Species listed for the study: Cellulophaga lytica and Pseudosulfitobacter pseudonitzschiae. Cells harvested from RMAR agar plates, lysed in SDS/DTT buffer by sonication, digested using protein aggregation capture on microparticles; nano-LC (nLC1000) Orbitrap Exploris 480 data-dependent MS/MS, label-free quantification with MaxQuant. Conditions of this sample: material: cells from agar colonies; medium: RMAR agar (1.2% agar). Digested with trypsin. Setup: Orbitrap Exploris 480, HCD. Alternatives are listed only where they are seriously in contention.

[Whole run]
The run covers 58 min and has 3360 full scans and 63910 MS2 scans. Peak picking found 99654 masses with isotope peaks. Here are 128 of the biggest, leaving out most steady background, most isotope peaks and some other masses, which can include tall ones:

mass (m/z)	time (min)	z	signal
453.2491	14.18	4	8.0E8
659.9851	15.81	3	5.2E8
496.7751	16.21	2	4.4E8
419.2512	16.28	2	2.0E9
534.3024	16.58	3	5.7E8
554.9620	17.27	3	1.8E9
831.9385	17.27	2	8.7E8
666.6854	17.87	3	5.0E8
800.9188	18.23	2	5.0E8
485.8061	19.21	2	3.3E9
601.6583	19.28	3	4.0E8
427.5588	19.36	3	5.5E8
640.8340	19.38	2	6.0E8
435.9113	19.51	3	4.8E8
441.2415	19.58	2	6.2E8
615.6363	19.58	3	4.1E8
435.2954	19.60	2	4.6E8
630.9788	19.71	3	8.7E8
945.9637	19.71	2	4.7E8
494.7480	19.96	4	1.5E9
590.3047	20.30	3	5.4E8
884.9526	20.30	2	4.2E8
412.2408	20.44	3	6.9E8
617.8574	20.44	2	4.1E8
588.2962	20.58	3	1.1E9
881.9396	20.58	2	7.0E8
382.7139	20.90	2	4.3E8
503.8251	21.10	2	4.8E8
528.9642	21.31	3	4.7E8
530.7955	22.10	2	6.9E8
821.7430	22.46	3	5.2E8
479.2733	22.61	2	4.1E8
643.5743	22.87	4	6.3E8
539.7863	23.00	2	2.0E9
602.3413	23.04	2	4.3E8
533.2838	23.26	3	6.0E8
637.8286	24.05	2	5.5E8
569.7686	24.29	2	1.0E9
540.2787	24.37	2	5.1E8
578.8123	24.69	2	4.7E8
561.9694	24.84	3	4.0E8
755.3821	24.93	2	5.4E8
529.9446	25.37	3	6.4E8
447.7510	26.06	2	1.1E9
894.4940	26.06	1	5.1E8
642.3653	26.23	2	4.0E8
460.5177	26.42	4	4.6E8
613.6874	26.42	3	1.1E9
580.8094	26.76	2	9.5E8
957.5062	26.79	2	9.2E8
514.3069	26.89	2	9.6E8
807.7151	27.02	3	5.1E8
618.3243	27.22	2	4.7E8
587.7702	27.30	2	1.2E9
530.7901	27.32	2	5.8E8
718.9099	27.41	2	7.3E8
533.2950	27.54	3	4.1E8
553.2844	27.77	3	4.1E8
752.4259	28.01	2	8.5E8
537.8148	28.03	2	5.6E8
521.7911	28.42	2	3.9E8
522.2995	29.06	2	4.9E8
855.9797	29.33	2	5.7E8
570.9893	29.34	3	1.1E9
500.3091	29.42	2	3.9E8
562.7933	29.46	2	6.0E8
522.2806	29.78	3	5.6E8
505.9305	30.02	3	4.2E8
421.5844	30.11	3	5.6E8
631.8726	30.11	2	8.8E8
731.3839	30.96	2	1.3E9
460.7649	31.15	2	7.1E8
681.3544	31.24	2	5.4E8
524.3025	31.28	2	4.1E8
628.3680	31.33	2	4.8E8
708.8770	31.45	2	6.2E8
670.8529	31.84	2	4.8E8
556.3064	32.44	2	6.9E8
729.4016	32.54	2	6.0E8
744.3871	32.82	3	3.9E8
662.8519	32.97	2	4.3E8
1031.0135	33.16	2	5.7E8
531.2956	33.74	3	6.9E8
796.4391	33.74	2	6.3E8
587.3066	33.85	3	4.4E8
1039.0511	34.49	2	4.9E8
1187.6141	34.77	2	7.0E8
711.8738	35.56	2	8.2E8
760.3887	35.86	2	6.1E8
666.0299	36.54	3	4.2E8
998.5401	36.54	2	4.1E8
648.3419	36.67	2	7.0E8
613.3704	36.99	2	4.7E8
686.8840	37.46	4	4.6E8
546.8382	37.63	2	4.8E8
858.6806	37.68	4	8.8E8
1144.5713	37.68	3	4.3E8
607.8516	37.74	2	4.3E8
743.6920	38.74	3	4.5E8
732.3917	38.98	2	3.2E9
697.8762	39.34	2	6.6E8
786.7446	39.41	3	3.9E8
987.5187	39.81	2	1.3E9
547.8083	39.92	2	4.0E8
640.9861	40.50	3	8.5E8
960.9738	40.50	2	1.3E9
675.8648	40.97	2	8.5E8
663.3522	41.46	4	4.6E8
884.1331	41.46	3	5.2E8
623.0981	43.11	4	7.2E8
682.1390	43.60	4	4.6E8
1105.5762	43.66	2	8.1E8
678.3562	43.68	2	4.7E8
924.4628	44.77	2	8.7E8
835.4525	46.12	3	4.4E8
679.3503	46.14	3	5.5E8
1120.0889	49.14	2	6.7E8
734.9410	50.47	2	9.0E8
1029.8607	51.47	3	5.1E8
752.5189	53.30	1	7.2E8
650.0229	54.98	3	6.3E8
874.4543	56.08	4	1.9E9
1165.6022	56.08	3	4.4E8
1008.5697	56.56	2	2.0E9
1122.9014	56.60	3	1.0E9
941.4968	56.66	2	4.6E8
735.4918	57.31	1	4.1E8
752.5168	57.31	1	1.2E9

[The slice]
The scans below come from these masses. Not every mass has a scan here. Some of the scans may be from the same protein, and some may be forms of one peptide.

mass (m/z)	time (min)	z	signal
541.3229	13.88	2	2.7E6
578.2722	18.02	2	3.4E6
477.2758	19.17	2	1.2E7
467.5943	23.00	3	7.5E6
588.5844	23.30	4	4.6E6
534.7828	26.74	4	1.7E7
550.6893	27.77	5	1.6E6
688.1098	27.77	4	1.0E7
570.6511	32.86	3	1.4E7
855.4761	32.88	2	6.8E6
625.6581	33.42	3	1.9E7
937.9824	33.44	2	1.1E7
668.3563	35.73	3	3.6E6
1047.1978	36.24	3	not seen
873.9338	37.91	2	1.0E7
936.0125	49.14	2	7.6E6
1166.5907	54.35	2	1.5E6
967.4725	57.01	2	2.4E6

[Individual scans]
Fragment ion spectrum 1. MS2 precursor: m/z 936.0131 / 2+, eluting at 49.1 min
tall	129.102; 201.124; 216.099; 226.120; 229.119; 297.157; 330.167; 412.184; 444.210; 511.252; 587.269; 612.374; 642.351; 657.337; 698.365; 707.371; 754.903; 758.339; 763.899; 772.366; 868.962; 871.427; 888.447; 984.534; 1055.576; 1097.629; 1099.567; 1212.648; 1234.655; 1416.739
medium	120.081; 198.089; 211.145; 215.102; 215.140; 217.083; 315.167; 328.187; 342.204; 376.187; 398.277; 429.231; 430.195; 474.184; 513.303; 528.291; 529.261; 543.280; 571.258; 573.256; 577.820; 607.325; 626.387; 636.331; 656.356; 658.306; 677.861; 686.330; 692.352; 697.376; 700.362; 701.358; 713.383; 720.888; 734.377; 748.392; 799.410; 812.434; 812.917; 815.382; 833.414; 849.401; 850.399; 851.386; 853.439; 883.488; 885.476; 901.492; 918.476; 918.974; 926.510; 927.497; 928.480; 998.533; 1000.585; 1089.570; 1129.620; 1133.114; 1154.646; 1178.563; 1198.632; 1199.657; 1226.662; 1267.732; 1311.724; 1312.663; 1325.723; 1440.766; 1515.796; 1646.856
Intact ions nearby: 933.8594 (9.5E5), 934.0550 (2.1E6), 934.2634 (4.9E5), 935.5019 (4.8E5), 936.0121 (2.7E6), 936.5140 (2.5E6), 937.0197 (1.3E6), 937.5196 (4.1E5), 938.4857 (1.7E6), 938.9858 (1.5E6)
Fragment assignments:
* 901.492 = y(8)
* 201.124 = b(2)
* 315.167 = b(3)
* 543.280 = b(5)
* 656.356 = b(6)
* 713.383 = b(7)
* 1099.567 = b(10)
* 1198.632 = b(11)
* 1312.663 = b(12)
* 129.102 = y(1)-H2O
* 429.231 = y(4)-NH3
* 883.488 = y(8)-H2O
* 1311.724 = y(12)-NH3
* 1440.766 = y(13)-NH3
* 720.888 = y(13)-NH3++
* 297.157 = b(3)-H2O
* 927.497 = prec-NH3++
Peptide candidates:
#1 SLNVELGEKEVNIAEVK, 98%
Protein: Octanoyltransferase (lipB, F0RBA7)

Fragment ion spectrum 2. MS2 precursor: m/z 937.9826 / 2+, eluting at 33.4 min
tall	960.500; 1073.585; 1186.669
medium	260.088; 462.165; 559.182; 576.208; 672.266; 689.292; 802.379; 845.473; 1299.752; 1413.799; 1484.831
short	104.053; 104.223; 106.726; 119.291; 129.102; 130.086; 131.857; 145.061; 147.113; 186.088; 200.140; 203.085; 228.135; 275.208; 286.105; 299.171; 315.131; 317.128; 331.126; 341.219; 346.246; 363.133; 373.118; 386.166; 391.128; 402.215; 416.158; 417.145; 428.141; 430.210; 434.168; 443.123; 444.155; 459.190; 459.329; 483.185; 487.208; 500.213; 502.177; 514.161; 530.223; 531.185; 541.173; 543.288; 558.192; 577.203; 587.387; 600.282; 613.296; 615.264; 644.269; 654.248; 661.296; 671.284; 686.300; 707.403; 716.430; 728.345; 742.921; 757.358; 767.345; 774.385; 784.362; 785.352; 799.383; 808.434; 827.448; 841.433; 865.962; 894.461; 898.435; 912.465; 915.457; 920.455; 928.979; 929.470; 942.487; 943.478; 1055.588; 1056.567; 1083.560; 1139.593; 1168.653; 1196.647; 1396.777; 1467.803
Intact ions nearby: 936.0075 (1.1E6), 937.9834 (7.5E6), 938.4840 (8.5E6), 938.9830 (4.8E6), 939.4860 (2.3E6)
Fragment assignments:
* 147.113 = y(1)
* 275.208 = y(2)
* 346.246 = y(3)
* 459.329 = y(4)
* 587.387 = y(5)
* 716.430 = y(6)
* 845.473 = y(7)
* 960.500 = y(8)
* 1073.585 = y(9)
* 1186.669 = y(10)
* 1299.752 = y(11)
* 1413.799 = y(12)
* 707.403 = y(12)++
* 1484.831 = y(13)
* 742.921 = y(13)++
* 808.434 = y(14)++
* 894.461 = y(16)++
* 145.061 = b(2)
* 260.088 = b(3)
* 391.128 = b(4)
* 462.165 = b(5)
* 576.208 = b(6)
* 689.292 = b(7)
* 802.379 = b(8)
* 915.457 = b(9)
* 129.102 = y(1)-H2O
* 130.086 = y(1)-NH3
* 942.487 = y(8)-H2O
* 943.478 = y(8)-NH3
* 1056.567 = y(9)-NH3
* 1168.653 = y(10)-H2O
* 1396.777 = y(12)-NH3
* 1467.803 = y(13)-NH3
* 373.118 = b(4)-H2O
* 444.155 = b(5)-H2O
* 559.182 = b(6)-NH3
* 671.284 = b(7)-H2O
* 672.266 = b(7)-NH3
* 784.362 = b(8)-H2O
* 785.352 = b(8)-NH3
* 898.435 = b(9)-NH3
* 363.133 = a(4)
* 434.168 = a(5)
* 661.296 = a(7)
* 774.385 = a(8)
* 928.979 = prec-H2O++
* 929.470 = prec-NH3++
* 186.088 = internal-AN
* 200.140 = internal-AK
* 203.085 = internal-MA
* 228.135 = internal-NL
* 299.171 = internal-ANL
* 317.128 = internal-MAN
* 341.219 = internal-NLL
* 430.210 = internal-MANL
* 502.177 = internal-DEEQ
* 104.053 = imm(M)
Peptide candidates:
#1 SGDMANLLIDEEQLAKK, 99%
Protein: Octanoyltransferase (lipB, F0RBA7)

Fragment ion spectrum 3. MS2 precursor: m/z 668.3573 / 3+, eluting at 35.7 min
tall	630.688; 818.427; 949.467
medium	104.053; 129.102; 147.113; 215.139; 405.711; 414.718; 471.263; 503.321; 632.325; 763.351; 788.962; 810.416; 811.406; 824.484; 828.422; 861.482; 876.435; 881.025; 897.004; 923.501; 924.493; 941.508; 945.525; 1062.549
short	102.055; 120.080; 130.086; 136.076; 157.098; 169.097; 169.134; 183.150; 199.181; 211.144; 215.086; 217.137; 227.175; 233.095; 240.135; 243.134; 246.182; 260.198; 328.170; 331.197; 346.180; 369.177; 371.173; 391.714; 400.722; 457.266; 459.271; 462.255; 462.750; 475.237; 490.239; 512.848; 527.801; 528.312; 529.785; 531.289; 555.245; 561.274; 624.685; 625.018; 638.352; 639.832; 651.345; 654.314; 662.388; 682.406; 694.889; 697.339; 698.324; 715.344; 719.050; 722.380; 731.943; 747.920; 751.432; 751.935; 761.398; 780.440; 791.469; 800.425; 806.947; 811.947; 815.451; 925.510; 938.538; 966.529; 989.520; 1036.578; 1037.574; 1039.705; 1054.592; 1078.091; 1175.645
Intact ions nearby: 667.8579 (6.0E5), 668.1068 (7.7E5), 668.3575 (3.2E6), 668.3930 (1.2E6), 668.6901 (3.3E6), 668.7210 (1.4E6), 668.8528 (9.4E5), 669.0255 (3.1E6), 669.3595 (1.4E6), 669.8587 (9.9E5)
Fragment assignments:
* 147.113 = y(1)
* 246.182 = y(2)
* 503.321 = y(5)
* 761.398 = y(7)
* 818.427 = y(8)
* 949.467 = y(9)
* 475.237 = y(9)++
* 1062.549 = y(10)
* 1175.645 = y(11)
* 715.344 = b(6)
* 828.422 = b(7)
* 414.718 = b(7)++
* 941.508 = b(8)
* 471.263 = b(8)++
* 1054.592 = b(9)
* 527.801 = b(9)++
* 129.102 = y(1)-H2O
* 130.086 = y(1)-NH3
* 215.139 = y(4)-NH3++
* 240.135 = b(2)-NH3
* 120.080 = b(2)-H2O++
* 369.177 = b(3)-NH3
* 697.339 = b(6)-H2O
* 698.324 = b(6)-NH3
* 810.416 = b(7)-H2O
* 811.406 = b(7)-NH3
* 405.711 = b(7)-H2O++
* 923.501 = b(8)-H2O
* 924.493 = b(8)-NH3
* 462.255 = b(8)-H2O++
* 462.750 = b(8)-NH3++
* 1036.578 = b(9)-H2O
* 1037.574 = b(9)-NH3
* 199.181 = internal-LL-CO
* 215.086 = internal-MT-H2O
* 227.175 = internal-LL
* 233.095 = internal-MT
* 328.170 = internal-MTL-H2O
* 346.180 = internal-MTL
* 102.055 = imm(E)
* 104.053 = imm(M)
Peptide candidates:
#1 QKEPMTLLLMGEEGTVVK, 99%
Protein: CMP/dCMP deaminase zinc-binding protein (Celly_2070, F0REB6)

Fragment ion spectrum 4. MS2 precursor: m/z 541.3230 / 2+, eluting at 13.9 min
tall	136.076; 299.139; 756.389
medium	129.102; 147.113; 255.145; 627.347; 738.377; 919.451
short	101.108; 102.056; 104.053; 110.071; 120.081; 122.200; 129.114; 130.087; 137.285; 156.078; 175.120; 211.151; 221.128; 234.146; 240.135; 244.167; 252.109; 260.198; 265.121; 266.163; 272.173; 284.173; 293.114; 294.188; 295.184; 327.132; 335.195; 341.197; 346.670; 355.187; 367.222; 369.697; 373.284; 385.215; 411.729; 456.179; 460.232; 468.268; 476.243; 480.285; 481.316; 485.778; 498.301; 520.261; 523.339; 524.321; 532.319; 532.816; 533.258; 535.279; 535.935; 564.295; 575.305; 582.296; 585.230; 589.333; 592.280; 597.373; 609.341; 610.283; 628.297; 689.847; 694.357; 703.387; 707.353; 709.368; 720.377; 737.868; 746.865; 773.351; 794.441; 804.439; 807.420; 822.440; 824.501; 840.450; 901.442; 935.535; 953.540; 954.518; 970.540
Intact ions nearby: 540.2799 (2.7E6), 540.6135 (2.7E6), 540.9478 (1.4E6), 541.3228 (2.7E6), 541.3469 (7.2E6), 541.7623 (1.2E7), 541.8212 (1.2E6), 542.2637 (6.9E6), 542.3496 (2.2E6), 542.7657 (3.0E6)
Fragment assignments:
* 147.113 = y(1)
* 260.198 = y(2)
* 373.284 = y(3)
* 597.373 = y(5)
* 824.501 = y(7)
* 953.540 = y(8)
* 709.368 = b(6)
* 355.187 = b(6)++
* 822.440 = b(7)
* 411.729 = b(7)++
* 935.535 = b(8)
* 468.268 = b(8)++
* 129.102 = y(1)-H2O
* 130.087 = y(1)-NH3
* 240.135 = b(2)-H2O
* 346.670 = b(6)-NH3++
* 804.439 = b(7)-H2O
* 101.108 = a(1)
* 532.319 = prec-H2O++
* 532.816 = prec-NH3++
* 102.056 = imm(E)
* 110.071 = imm(H)
Peptide candidates:
#1 KENISHLLK, 99%
Protein: UDP-glucose 4-epimerase (Celly_2640, F0R9W2)
Probable co-eluting peptide: YYEELTHK (2+), giving y(2) 284.173, b(2) 327.132, b(3) 456.179, y(5) 627.347, y(6) 756.389, y(7) 919.451

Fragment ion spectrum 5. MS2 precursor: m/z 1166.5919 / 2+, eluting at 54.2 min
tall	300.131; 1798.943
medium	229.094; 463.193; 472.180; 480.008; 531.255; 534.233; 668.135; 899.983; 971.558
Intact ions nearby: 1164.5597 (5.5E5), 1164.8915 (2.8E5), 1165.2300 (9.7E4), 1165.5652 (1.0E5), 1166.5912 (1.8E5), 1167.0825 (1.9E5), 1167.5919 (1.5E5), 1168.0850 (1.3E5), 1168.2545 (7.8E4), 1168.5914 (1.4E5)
Fragment assignments:
* 971.558 = y(10)
* 1798.943 = y(17)
* 899.983 = y(17)++
* 229.094 = b(2)
* 300.131 = b(3)
* 463.193 = b(4)
* 534.233 = b(5)
Peptide candidates:
#1 NNAYAPYSSFFVGAAVLLENGK, 60%
#2 other, 40%
Protein: CMP/dCMP deaminase zinc-binding protein (Celly_2070, F0REB6), if the peptide is right

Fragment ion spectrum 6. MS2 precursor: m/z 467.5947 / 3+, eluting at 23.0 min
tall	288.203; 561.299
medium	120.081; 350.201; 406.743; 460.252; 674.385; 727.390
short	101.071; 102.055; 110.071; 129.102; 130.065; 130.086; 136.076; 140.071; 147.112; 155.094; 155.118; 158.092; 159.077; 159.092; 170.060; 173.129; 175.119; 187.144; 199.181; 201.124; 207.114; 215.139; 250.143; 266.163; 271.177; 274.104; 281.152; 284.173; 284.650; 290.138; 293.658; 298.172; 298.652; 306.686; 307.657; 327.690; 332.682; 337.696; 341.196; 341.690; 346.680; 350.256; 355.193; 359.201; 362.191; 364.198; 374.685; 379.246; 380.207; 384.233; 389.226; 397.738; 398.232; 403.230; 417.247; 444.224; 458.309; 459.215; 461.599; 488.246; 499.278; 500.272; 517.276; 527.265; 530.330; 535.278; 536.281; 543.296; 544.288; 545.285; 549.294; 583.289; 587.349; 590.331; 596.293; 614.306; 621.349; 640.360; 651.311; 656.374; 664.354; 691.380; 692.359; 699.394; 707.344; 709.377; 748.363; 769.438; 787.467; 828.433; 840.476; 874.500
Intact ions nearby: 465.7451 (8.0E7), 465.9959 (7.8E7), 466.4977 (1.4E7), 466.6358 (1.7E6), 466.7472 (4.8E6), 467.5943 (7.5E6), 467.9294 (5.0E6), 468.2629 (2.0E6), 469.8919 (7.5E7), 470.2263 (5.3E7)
Fragment assignments:
* 175.119 = y(1)
* 288.203 = y(2)
* 403.230 = y(3)
* 460.252 = y(4)
* 561.299 = y(5)
* 281.152 = y(5)++
* 674.385 = y(6)
* 337.696 = y(6)++
* 787.467 = y(7)
* 874.500 = y(8)
* 341.196 = y(9)+++
* 266.163 = b(2)
* 380.207 = b(3)
* 614.306 = b(5)
* 307.657 = b(5)++
* 727.390 = b(6)
* 364.198 = b(6)++
* 840.476 = b(7)
* 158.092 = y(1)-NH3
* 271.177 = y(2)-NH3
* 656.374 = y(6)-H2O
* 362.191 = b(3)-H2O
* 596.293 = b(5)-H2O
* 298.652 = b(5)-H2O++
* 709.377 = b(6)-H2O
* 355.193 = b(6)-H2O++
* 699.394 = a(6)
* 159.077 = internal-TG
* 173.129 = internal-SL-CO
* 187.144 = internal-IT-CO
* 201.124 = internal-SL
* 215.139 = internal-IT
* 274.104 = internal-TGD
* 110.071 = imm(H)
* 120.081 = imm(F)
Peptide candidates:
#1 HKNFSLITGDIR, 99%
Protein: UDP-glucose 4-epimerase (Celly_2640, F0R9W2)
Probable co-eluting peptide: WPYESPR (2+), giving y(3) 359.201, y(4) 488.246, y(5) 651.311, y(6) 748.363

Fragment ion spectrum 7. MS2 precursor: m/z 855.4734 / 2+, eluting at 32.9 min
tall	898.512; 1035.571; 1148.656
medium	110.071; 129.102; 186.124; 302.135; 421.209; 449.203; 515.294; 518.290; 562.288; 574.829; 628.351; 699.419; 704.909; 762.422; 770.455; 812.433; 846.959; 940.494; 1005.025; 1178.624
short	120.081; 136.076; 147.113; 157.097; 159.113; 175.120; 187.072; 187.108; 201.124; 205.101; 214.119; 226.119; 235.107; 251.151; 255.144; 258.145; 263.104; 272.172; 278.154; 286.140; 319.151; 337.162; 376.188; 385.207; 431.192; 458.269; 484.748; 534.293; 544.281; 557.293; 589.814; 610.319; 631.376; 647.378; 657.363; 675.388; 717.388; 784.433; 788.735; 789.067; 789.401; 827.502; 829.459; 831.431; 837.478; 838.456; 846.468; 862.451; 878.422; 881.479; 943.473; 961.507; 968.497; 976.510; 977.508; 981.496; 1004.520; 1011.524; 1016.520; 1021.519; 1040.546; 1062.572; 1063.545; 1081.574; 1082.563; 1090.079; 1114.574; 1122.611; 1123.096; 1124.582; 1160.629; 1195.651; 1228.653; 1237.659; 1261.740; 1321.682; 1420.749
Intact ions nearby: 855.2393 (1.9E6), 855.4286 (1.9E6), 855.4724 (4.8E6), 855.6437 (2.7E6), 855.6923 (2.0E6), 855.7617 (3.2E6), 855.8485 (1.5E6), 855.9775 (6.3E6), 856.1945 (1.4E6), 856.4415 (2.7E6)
Fragment assignments:
* 175.120 = y(1)
* 272.172 = y(2)
* 458.269 = y(4)
* 515.294 = y(5)
* 699.419 = y(7)
* 770.455 = y(8)
* 898.512 = y(9)
* 1035.571 = y(10)
* 518.290 = y(10)++
* 1148.656 = y(11)
* 574.829 = y(11)++
* 1261.740 = y(12)
* 631.376 = y(12)++
* 704.909 = y(13)++
* 762.422 = y(14)++
* 187.108 = b(2)
* 302.135 = b(3)
* 449.203 = b(4)
* 562.288 = b(5)
* 812.433 = b(7)
* 940.494 = b(8)
* 1011.524 = b(9)
* 1082.563 = b(10)
* 1195.651 = b(11)
* 255.144 = y(2)-NH3
* 881.479 = y(9)-NH3
* 431.192 = b(4)-H2O
* 544.281 = b(5)-H2O
* 657.363 = b(6)-H2O
* 1178.624 = b(11)-NH3
* 589.814 = b(11)-NH3++
* 1321.682 = b(13)-H2O
* 1420.749 = b(14)-H2O
* 159.113 = a(2)
* 421.209 = a(4)
* 534.293 = a(5)
* 784.433 = a(7)
* 846.468 = prec-H2O++
* 846.959 = prec-NH3++
* 235.107 = internal-DF-CO
* 251.151 = internal-LH
* 258.145 = internal-LGS
* 263.104 = internal-DF
* 337.162 = internal-HQA
* 376.188 = internal-DFI
* 110.071 = imm(H)
* 120.081 = imm(F)
Peptide candidates:
#1 SVDFILHQAALGSVPR, 99%
Protein: UDP-glucose 4-epimerase (Celly_2640, F0R9W2)

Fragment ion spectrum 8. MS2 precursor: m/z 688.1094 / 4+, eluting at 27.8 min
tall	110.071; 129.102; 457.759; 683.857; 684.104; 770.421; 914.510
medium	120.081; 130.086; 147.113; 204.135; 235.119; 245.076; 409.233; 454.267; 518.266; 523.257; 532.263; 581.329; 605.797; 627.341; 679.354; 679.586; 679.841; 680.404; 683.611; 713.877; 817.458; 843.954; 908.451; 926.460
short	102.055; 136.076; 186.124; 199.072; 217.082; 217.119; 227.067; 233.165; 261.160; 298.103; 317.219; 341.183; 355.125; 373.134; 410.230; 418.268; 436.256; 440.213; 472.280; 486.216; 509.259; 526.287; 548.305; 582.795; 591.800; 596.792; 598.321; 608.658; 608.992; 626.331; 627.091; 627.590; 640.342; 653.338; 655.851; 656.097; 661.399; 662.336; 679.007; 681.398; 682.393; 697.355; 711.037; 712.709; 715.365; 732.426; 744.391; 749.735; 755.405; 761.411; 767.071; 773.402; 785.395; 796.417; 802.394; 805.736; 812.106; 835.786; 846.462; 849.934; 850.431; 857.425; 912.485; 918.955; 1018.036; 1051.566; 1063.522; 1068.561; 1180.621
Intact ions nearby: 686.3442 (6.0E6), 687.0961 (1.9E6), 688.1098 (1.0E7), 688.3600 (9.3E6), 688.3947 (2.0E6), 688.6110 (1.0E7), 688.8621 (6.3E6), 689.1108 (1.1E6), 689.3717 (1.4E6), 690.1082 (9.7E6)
Fragment assignments:
* 147.113 = y(1)
* 204.135 = y(2)
* 317.219 = y(3)
* 418.268 = y(4)
* 581.329 = y(5)
* 680.404 = y(6)
* 817.458 = y(7)
* 409.233 = y(7)++
* 914.510 = y(8)
* 457.759 = y(8)++
* 1051.566 = y(9)
* 526.287 = y(9)++
* 1180.621 = y(10)
* 640.342 = y(11)++
* 713.877 = y(12)++
* 770.421 = y(13)++
* 843.954 = y(14)++
* 912.485 = y(15)++
* 608.658 = y(15)+++
* 1018.036 = y(17)++
* 1068.561 = y(18)++
* 712.709 = y(18)+++
* 755.405 = y(19)+++
* 812.106 = y(21)+++
* 835.786 = y(22)+++
* 627.091 = y(22)++++
* 655.851 = y(23)++++
* 245.076 = b(2)
* 373.134 = b(4)
* 486.216 = b(5)
* 715.365 = b(7)
* 926.460 = b(9)
* 1063.522 = b(10)
* 532.263 = b(10)++
* 605.797 = b(11)++
* 662.336 = b(12)++
* 849.934 = b(15)++
* 129.102 = y(1)-H2O
* 130.086 = y(1)-NH3
* 186.124 = y(2)-H2O
* 761.411 = y(13)-H2O++
* 227.067 = b(2)-H2O
* 298.103 = b(3)-H2O
* 355.125 = b(4)-H2O
* 697.355 = b(7)-H2O
* 908.451 = b(9)-H2O
* 523.257 = b(10)-H2O++
* 596.792 = b(11)-H2O++
* 653.338 = b(12)-H2O++
* 102.055 = a(1)
* 217.082 = a(2)
* 683.611 = prec-H2O++++
* 683.857 = prec-NH3++++
* 233.165 = internal-FL-CO
* 235.119 = internal-HP
* 261.160 = internal-FL
* 110.071 = imm(H)
* 120.081 = imm(F)
* 136.076 = imm(Y)
* 608.992 = y(15)+++ isotope
* 627.341 = y(22)++++ isotope
* 627.590 = y(22)++++ 2nd isotope
* 656.097 = y(23)++++ isotope
* 684.104 = prec-NH3++++ isotope
* 850.431 = b(15)++ isotope
Peptide candidates:
#1 EDAGLKTPNHFLFVEHPHVYTLGK, 99%
Protein: Octanoyltransferase (lipB, F0RBA7)

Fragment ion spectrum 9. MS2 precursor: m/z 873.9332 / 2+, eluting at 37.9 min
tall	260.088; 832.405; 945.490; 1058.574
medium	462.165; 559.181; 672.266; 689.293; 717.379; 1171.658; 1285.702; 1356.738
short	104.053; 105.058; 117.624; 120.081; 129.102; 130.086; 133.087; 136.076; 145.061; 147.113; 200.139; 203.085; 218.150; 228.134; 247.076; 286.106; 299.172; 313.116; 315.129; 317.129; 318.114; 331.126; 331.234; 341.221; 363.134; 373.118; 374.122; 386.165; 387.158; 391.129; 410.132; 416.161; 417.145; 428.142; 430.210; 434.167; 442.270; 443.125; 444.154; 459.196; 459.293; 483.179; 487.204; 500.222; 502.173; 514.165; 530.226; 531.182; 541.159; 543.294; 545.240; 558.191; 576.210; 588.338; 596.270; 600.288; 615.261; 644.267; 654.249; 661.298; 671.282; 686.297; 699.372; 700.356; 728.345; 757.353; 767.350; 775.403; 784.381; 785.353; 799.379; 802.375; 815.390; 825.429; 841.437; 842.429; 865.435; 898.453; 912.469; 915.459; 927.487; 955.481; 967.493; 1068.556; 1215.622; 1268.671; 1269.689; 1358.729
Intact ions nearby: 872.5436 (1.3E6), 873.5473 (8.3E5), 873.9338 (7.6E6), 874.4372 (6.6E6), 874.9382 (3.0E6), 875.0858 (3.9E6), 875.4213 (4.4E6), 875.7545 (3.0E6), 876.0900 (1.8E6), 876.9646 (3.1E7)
Against scan 2, this peptide measures about 128.10 Da lighter. Recurring here: that scan's b(3), b(4), b(5), b(6), b(7), b(8), b(9) and y(1). Moved by the same mass: scan 2's y(3) to 218.150 (y(2) here), y(4) to 331.234 (y(3) here), y(5) to 459.293 (y(4) here), y(6) to 588.338 (y(5) here), y(7) to 717.379 (y(6) here).
Fragment assignments:
* 147.113 = y(1)
* 218.150 = y(2)
* 331.234 = y(3)
* 459.293 = y(4)
* 588.338 = y(5)
* 717.379 = y(6)
* 832.405 = y(7)
* 945.490 = y(8)
* 1058.574 = y(9)
* 1171.658 = y(10)
* 1285.702 = y(11)
* 1356.738 = y(12)
* 145.061 = b(2)
* 260.088 = b(3)
* 391.129 = b(4)
* 462.165 = b(5)
* 576.210 = b(6)
* 689.293 = b(7)
* 802.375 = b(8)
* 915.459 = b(9)
* 129.102 = y(1)-H2O
* 130.086 = y(1)-NH3
* 200.139 = y(2)-H2O
* 442.270 = y(4)-NH3
* 699.372 = y(6)-H2O
* 700.356 = y(6)-NH3
* 927.487 = y(8)-H2O
* 1268.671 = y(11)-NH3
* 373.118 = b(4)-H2O
* 444.154 = b(5)-H2O
* 559.181 = b(6)-NH3
* 671.282 = b(7)-H2O
* 672.266 = b(7)-NH3
* 785.353 = b(8)-NH3
* 363.134 = a(4)
* 661.298 = a(7)
* 203.085 = internal-MA
* 228.134 = internal-NL
* 247.076 = internal-DM
* 299.172 = internal-ANL
* 317.129 = internal-MAN
* 318.114 = internal-DMA
* 341.221 = internal-NLL
* 374.122 = internal-DEE
* 430.210 = internal-MANL
* 487.204 = internal-IDEE
* 104.053 = imm(M)
Peptide candidates:
#1 SGDMANLLIDEEQLAK, 99%
Protein: Octanoyltransferase (lipB, F0RBA7)

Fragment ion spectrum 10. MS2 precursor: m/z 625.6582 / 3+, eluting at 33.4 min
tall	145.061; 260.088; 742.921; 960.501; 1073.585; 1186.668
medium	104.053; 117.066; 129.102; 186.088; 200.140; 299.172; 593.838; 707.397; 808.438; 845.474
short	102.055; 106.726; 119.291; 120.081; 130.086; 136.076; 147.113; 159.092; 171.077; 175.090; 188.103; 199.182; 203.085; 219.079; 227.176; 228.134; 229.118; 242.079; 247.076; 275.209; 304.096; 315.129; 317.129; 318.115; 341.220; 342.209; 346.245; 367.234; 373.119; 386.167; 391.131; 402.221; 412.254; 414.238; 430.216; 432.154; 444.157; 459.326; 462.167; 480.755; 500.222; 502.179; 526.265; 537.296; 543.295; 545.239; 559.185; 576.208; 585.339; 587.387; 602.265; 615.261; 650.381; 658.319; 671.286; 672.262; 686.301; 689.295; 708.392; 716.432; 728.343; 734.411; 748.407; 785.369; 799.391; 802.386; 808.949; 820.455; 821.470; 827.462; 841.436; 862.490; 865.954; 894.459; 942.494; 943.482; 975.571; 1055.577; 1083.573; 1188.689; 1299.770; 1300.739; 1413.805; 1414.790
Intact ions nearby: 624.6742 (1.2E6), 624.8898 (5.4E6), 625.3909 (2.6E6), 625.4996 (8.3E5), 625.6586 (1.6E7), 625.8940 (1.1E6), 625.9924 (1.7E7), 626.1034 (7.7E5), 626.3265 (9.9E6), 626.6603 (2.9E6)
The same neutral mass as scan 2, in a different charge state and at about the same time. Recurring here: that scan's y(8), y(9), y(10), y(12), y(12)++, y(13)++, y(14)++ and y(16)++.
Fragment assignments:
* 147.113 = y(1)
* 275.209 = y(2)
* 346.245 = y(3)
* 459.326 = y(4)
* 587.387 = y(5)
* 716.432 = y(6)
* 845.474 = y(7)
* 960.501 = y(8)
* 480.755 = y(8)++
* 1073.585 = y(9)
* 537.296 = y(9)++
* 1186.668 = y(10)
* 593.838 = y(10)++
* 650.381 = y(11)++
* 1413.805 = y(12)
* 707.397 = y(12)++
* 742.921 = y(13)++
* 808.438 = y(14)++
* 865.954 = y(15)++
* 894.459 = y(16)++
* 145.061 = b(2)
* 260.088 = b(3)
* 391.131 = b(4)
* 462.167 = b(5)
* 576.208 = b(6)
* 689.295 = b(7)
* 802.386 = b(8)
* 129.102 = y(1)-H2O
* 130.086 = y(1)-NH3
* 827.462 = y(7)-H2O
* 414.238 = y(7)-H2O++
* 942.494 = y(8)-H2O
* 943.482 = y(8)-NH3
* 1055.577 = y(9)-H2O
* 734.411 = y(13)-NH3++
* 242.079 = b(3)-H2O
* 373.119 = b(4)-H2O
* 444.157 = b(5)-H2O
* 559.185 = b(6)-NH3
* 671.286 = b(7)-H2O
* 672.262 = b(7)-NH3
* 117.066 = a(2)
* 175.090 = internal-MA-CO
* 186.088 = internal-AN
* 199.182 = internal-LL-CO
* 200.140 = internal-AK
* 203.085 = internal-MA
* 219.079 = internal-DM-CO
* 227.176 = internal-LL
* 228.134 = internal-NL
* 229.118 = internal-ID
* 247.076 = internal-DM
* 299.172 = internal-ANL
* 304.096 = internal-GDM
* 317.129 = internal-MAN
* 318.115 = internal-DMA
* 341.220 = internal-NLL
* 412.254 = internal-ANLL
* 432.154 = internal-DMAN
* 502.179 = internal-DEEQ
* 102.055 = imm(E)
* 104.053 = imm(M)
Peptide candidates:
#1 SGDMANLLIDEEQLAKK, 99%
Protein: Octanoyltransferase (lipB, F0RBA7)

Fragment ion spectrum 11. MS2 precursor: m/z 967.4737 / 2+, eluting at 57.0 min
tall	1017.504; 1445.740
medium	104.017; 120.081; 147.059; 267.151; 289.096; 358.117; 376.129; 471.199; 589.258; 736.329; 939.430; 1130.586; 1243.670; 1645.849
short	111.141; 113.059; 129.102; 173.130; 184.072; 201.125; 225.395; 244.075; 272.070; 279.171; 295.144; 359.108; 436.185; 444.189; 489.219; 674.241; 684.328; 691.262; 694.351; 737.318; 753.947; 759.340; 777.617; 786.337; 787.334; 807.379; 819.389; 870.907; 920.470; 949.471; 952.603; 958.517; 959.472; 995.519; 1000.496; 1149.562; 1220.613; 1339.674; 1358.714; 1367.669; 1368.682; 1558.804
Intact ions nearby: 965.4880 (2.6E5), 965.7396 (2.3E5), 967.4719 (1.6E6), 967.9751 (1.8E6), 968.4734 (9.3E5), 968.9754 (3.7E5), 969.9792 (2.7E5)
Fragment assignments: -
Peptide candidates: none found

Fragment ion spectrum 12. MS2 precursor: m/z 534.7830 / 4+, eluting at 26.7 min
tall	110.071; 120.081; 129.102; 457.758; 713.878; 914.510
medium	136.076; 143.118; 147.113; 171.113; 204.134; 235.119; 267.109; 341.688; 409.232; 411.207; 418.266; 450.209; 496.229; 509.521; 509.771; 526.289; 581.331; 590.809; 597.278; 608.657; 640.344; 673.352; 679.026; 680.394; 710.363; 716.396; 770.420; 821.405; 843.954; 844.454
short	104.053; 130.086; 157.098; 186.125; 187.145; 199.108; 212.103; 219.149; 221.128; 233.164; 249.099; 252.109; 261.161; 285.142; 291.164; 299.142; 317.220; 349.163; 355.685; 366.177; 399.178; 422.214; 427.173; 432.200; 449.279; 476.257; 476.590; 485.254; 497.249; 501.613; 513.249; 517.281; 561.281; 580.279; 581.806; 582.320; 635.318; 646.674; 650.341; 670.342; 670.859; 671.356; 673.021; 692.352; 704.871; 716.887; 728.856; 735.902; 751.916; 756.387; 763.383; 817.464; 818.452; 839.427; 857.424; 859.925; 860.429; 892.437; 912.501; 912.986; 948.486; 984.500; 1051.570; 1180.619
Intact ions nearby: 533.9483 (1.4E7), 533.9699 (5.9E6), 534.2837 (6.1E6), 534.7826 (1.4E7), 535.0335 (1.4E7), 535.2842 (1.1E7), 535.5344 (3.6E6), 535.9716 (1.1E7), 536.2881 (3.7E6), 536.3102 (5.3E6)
Against scan 8, the neutral mass is about 613.31 Da lighter. Shared peaks include scan 8's y(9), y(9)++, y(10), y(11)++, y(12)++, y(13)++, y(14)++ and y(15)+++. Shifted by that mass, divided by the ion's charge: scan 8's b(10) to 450.209 (b(4) here), b(11)++ to 299.142 (b(5)++ here), b(12)++ to 355.685 (b(6)++ here).
Fragment assignments:
* 147.113 = y(1)
* 204.134 = y(2)
* 317.220 = y(3)
* 418.266 = y(4)
* 581.331 = y(5)
* 680.394 = y(6)
* 817.464 = y(7)
* 409.232 = y(7)++
* 914.510 = y(8)
* 457.758 = y(8)++
* 1051.570 = y(9)
* 526.289 = y(9)++
* 1180.619 = y(10)
* 590.809 = y(10)++
* 640.344 = y(11)++
* 713.878 = y(12)++
* 476.257 = y(12)+++
* 770.420 = y(13)++
* 843.954 = y(14)++
* 608.657 = y(15)+++
* 646.674 = y(16)+++
* 485.254 = y(16)++++
* 679.026 = y(17)+++
* 509.521 = y(17)++++
* 199.108 = b(2)
* 450.209 = b(4)
* 597.278 = b(5)
* 299.142 = b(5)++
* 710.363 = b(6)
* 355.685 = b(6)++
* 857.424 = b(7)
* 728.856 = b(12)++
* 859.925 = b(14)++
* 129.102 = y(1)-H2O
* 130.086 = y(1)-NH3
* 186.125 = y(2)-H2O
* 517.281 = y(9)-H2O++
* 581.806 = y(10)-H2O++
* 704.871 = y(12)-H2O++
* 432.200 = b(4)-H2O
* 692.352 = b(6)-H2O
* 839.427 = b(7)-H2O
* 171.113 = a(2)
* 422.214 = a(4)
* 212.103 = internal-PN
* 233.164 = internal-FL-CO
* 235.119 = internal-HP
* 249.099 = internal-EH-H2O
* 252.109 = internal-NH
* 261.161 = internal-FL
* 267.109 = internal-EH
* 349.163 = internal-PNH
* 366.177 = internal-VEH
* 399.178 = internal-NHF
* 496.229 = internal-PNHF
* 497.249 = internal-PHVY
* 513.249 = internal-FVEH
* 756.387 = internal-PNHFLF
* 110.071 = imm(H)
* 120.081 = imm(F)
* 136.076 = imm(Y)
* 476.590 = y(12)+++ isotope
* 509.771 = y(17)++++ isotope
* 844.454 = y(14)++ isotope
* 860.429 = b(14)++ isotope
Peptide candidates:
#1 TPNHFLFVEHPHVYTLGK, 99%
Protein: Octanoyltransferase (lipB, F0RBA7)

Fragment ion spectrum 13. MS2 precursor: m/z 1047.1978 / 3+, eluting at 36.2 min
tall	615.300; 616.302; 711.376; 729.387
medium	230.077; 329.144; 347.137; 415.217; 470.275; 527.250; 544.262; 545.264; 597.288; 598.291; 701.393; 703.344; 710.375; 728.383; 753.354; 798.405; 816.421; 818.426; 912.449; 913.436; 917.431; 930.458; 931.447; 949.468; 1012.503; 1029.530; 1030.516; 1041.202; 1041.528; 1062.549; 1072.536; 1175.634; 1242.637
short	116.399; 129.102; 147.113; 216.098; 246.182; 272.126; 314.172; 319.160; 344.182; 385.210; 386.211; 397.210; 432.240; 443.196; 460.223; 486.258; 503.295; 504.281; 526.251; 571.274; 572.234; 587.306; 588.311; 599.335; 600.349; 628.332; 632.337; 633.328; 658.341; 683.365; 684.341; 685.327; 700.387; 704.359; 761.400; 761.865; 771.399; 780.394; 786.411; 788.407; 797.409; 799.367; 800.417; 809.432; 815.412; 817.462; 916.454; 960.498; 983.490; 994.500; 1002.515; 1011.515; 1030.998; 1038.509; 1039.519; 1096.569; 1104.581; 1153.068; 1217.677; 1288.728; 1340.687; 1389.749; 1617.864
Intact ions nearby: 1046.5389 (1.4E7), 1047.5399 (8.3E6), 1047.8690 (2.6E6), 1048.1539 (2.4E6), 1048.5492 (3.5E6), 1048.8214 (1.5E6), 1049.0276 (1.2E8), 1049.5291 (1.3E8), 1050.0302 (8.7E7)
Relative to scan 3, this peptide measures about 1136.52 Da heavier. The peaks in common include scan 3's y(1), y(2), y(7), y(8), y(9), y(10) and y(11). Moved by the same mass, divided by the ion's charge: scan 3's b(8)++ to 1039.519 (b(17)++ here).
Fragment assignments:
* 147.113 = y(1)
* 246.182 = y(2)
* 761.400 = y(7)
* 818.426 = y(8)
* 949.468 = y(9)
* 1062.549 = y(10)
* 1175.634 = y(11)
* 1288.728 = y(12)
* 1617.864 = y(15)
* 809.432 = y(15)++
* 1340.687 = y(23)++
* 216.098 = b(2)
* 347.137 = b(3)
* 460.223 = b(4)
* 761.865 = b(12)++
* 1039.519 = b(17)++
* 129.102 = y(1)-H2O
* 800.417 = y(8)-H2O
* 931.447 = y(9)-H2O
* 443.196 = b(4)-NH3
* 572.234 = b(5)-NH3
* 753.354 = b(12)-NH3++
* 917.431 = b(15)-H2O++
* 1030.516 = b(17)-H2O++
* 1030.998 = b(17)-NH3++
* 1153.068 = b(19)-NH3++
* 1041.202 = prec-H2O+++
* 1041.528 = prec-NH3+++
Peptide candidates:
#1 QSMIEYEQKQKEPMTLLLMGEEGTVVK, 99%
Protein: CMP/dCMP deaminase zinc-binding protein (Celly_2070, F0REB6)

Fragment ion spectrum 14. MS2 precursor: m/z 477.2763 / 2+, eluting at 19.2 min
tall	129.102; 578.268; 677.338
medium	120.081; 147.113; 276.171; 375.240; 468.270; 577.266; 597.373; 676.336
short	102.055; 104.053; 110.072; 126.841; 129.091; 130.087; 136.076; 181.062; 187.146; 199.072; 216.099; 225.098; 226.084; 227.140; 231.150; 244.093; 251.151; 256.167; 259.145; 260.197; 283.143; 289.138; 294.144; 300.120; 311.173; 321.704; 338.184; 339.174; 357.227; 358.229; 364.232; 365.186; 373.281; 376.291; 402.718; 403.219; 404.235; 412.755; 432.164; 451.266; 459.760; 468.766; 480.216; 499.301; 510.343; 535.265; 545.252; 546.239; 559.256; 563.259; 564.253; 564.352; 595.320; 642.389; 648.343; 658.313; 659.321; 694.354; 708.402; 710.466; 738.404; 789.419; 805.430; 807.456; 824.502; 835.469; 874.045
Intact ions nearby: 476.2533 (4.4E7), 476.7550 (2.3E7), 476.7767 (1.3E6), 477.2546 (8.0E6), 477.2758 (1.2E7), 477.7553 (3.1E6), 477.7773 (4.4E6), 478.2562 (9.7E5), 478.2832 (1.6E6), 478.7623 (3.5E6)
Relative to scan 4, this peptide measures about 128.09 Da lighter. The peaks in common include that scan's y(1), y(2), y(3), y(5) and y(7). Shifted by that mass: that scan's b(7) to 694.354 (b(6) here).
Fragment assignments:
* 147.113 = y(1)
* 260.197 = y(2)
* 373.281 = y(3)
* 510.343 = y(4)
* 597.373 = y(5)
* 824.502 = y(7)
* 412.755 = y(7)++
* 244.093 = b(2)
* 694.354 = b(6)
* 129.102 = y(1)-H2O
* 130.087 = y(1)-NH3
* 226.084 = b(2)-H2O
* 563.259 = b(5)-H2O
* 102.055 = a(1)
* 216.099 = a(2)
* 468.270 = prec-H2O++
* 468.766 = prec-NH3++
* 338.184 = internal-ISH
* 364.232 = internal-HLL
* 451.266 = internal-ISHL
* 110.072 = imm(H)
Peptide candidates:
#1 ENISHLLK, 99%
Protein: UDP-glucose 4-epimerase (Celly_2640, F0R9W2)
Probable co-eluting peptide: FKVPDSMK (2+), giving b(2) 276.171, y(3) 365.186, b(3) 375.240, y(4) 480.216, y(5) 577.266, y(6) 676.336

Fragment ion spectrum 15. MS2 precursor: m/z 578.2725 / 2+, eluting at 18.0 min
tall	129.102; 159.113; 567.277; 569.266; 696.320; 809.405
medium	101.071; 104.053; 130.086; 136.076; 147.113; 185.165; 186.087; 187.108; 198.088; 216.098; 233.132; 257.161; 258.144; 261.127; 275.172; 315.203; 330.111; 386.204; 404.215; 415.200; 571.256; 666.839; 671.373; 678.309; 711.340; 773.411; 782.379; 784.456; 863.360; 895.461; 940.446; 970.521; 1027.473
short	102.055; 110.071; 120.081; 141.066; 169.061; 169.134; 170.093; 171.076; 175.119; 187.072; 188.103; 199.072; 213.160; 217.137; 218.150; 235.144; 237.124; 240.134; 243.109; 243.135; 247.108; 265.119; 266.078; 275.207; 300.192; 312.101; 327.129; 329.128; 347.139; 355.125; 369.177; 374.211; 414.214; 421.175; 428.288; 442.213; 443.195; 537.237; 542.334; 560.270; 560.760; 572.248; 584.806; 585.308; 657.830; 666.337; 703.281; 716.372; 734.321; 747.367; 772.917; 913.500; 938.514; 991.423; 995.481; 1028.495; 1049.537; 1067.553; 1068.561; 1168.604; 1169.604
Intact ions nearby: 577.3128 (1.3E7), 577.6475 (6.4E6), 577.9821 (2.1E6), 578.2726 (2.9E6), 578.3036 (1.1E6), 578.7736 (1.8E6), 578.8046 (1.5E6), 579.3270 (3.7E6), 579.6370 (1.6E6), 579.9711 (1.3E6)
Against scan 13, this peptide measures about 1984.04 Da lighter. Shared peaks include scan 13's b(2), b(3) and y(1).
Fragment assignments:
* 147.113 = y(1)
* 275.172 = y(2)
* 404.215 = y(3)
* 567.277 = y(4)
* 696.320 = y(5)
* 809.405 = y(6)
* 940.446 = y(7)
* 1027.473 = y(8)
* 216.098 = b(2)
* 347.139 = b(3)
* 129.102 = y(1)-H2O
* 130.086 = y(1)-NH3
* 257.161 = y(2)-H2O
* 258.144 = y(2)-NH3
* 386.204 = y(3)-H2O
* 678.309 = y(5)-H2O
* 198.088 = b(2)-H2O
* 199.072 = b(2)-NH3
* 329.128 = b(3)-H2O
* 330.111 = b(3)-NH3
* 442.213 = b(4)-H2O
* 443.195 = b(4)-NH3
* 571.256 = b(5)-H2O
* 734.321 = b(6)-H2O
* 863.360 = b(7)-H2O
* 991.423 = b(8)-H2O
* 101.071 = a(1)
* 188.103 = a(2)
* 569.266 = prec-H2O++
* 243.135 = internal-IE
* 421.175 = internal-YEQ
* 537.237 = internal-MIEY
* 102.055 = imm(E)
* 104.053 = imm(M)
* 136.076 = imm(Y)
Peptide candidates:
#1 QSMIEYEQK, 99%
Protein: CMP/dCMP deaminase zinc-binding protein (Celly_2070, F0REB6)

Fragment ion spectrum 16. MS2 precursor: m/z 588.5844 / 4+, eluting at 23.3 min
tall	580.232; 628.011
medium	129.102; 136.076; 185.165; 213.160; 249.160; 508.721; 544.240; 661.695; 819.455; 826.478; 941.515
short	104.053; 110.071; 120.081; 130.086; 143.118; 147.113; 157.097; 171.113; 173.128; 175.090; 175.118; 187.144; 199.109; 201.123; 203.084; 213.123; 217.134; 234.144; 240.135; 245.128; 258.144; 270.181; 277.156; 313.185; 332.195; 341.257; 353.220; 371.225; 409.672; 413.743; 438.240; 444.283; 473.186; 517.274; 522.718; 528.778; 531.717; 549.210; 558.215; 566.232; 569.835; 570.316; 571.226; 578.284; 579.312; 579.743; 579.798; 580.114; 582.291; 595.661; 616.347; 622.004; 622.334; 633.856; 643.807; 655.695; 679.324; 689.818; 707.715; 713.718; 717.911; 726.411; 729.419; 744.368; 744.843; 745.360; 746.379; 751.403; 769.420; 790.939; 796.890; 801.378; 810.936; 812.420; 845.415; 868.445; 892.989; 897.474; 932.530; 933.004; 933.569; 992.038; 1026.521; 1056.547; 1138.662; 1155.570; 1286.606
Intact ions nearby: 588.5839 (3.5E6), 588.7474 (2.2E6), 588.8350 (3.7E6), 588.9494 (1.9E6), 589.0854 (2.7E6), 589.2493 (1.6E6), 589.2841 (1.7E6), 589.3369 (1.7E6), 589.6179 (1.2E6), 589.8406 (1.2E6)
Fragment assignments: -
Peptide candidates: unidentified

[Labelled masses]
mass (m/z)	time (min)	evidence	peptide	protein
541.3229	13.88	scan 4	KENISHLLK	UDP-glucose 4-epimerase (F0R9W2)
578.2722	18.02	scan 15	QSMIEYEQK	CMP/dCMP deaminase zinc-binding protein (F0REB6)
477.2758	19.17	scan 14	ENISHLLK	UDP-glucose 4-epimerase (F0R9W2)
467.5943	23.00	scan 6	HKNFSLITGDIR	UDP-glucose 4-epimerase (F0R9W2)
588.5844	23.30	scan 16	unassigned	-
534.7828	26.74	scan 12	TPNHFLFVEHPHVYTLGK	lipB
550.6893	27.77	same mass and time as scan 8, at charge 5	EDAGLKTPNHFLFVEHPHVYTLGK	lipB
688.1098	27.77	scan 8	EDAGLKTPNHFLFVEHPHVYTLGK	lipB
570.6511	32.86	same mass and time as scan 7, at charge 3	SVDFILHQAALGSVPR	UDP-glucose 4-epimerase (F0R9W2)
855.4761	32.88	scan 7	SVDFILHQAALGSVPR	UDP-glucose 4-epimerase (F0R9W2)
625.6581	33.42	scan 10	SGDMANLLIDEEQLAKK	lipB
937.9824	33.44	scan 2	SGDMANLLIDEEQLAKK	lipB
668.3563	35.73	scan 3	QKEPMTLLLMGEEGTVVK	CMP/dCMP deaminase zinc-binding protein (F0REB6)
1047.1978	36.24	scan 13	QSMIEYEQKQKEPMTLLLMGEEGTVVK	CMP/dCMP deaminase zinc-binding protein (F0REB6)
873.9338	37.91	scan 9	SGDMANLLIDEEQLAK	lipB
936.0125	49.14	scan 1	SLNVELGEKEVNIAEVK	lipB
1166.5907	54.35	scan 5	NNAYAPYSSFFVGAAVLLENGK (uncertain)	CMP/dCMP deaminase zinc-binding protein (F0REB6), if the peptide is right
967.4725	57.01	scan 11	unassigned	-

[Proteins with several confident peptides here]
- Scans 1, 2, 8, 9, 10 and 12: 5 peptides of Octanoyltransferase (lipB, F0RBA7). These scans cover residues 39-79 and 200-216 of its 234 residues.
- Scans 3, 13 and 15: 3 peptides of CMP/dCMP deaminase zinc-binding protein (Celly_2070, F0REB6). These scans cover residues 117-143 of its 160 residues. Scan 5 may belong here too.
- Scans 4, 6, 7 and 14: 4 peptides of UDP-glucose 4-epimerase (Celly_2640, F0R9W2). These scans cover residues 49-69 and 80-95 of its 332 residues.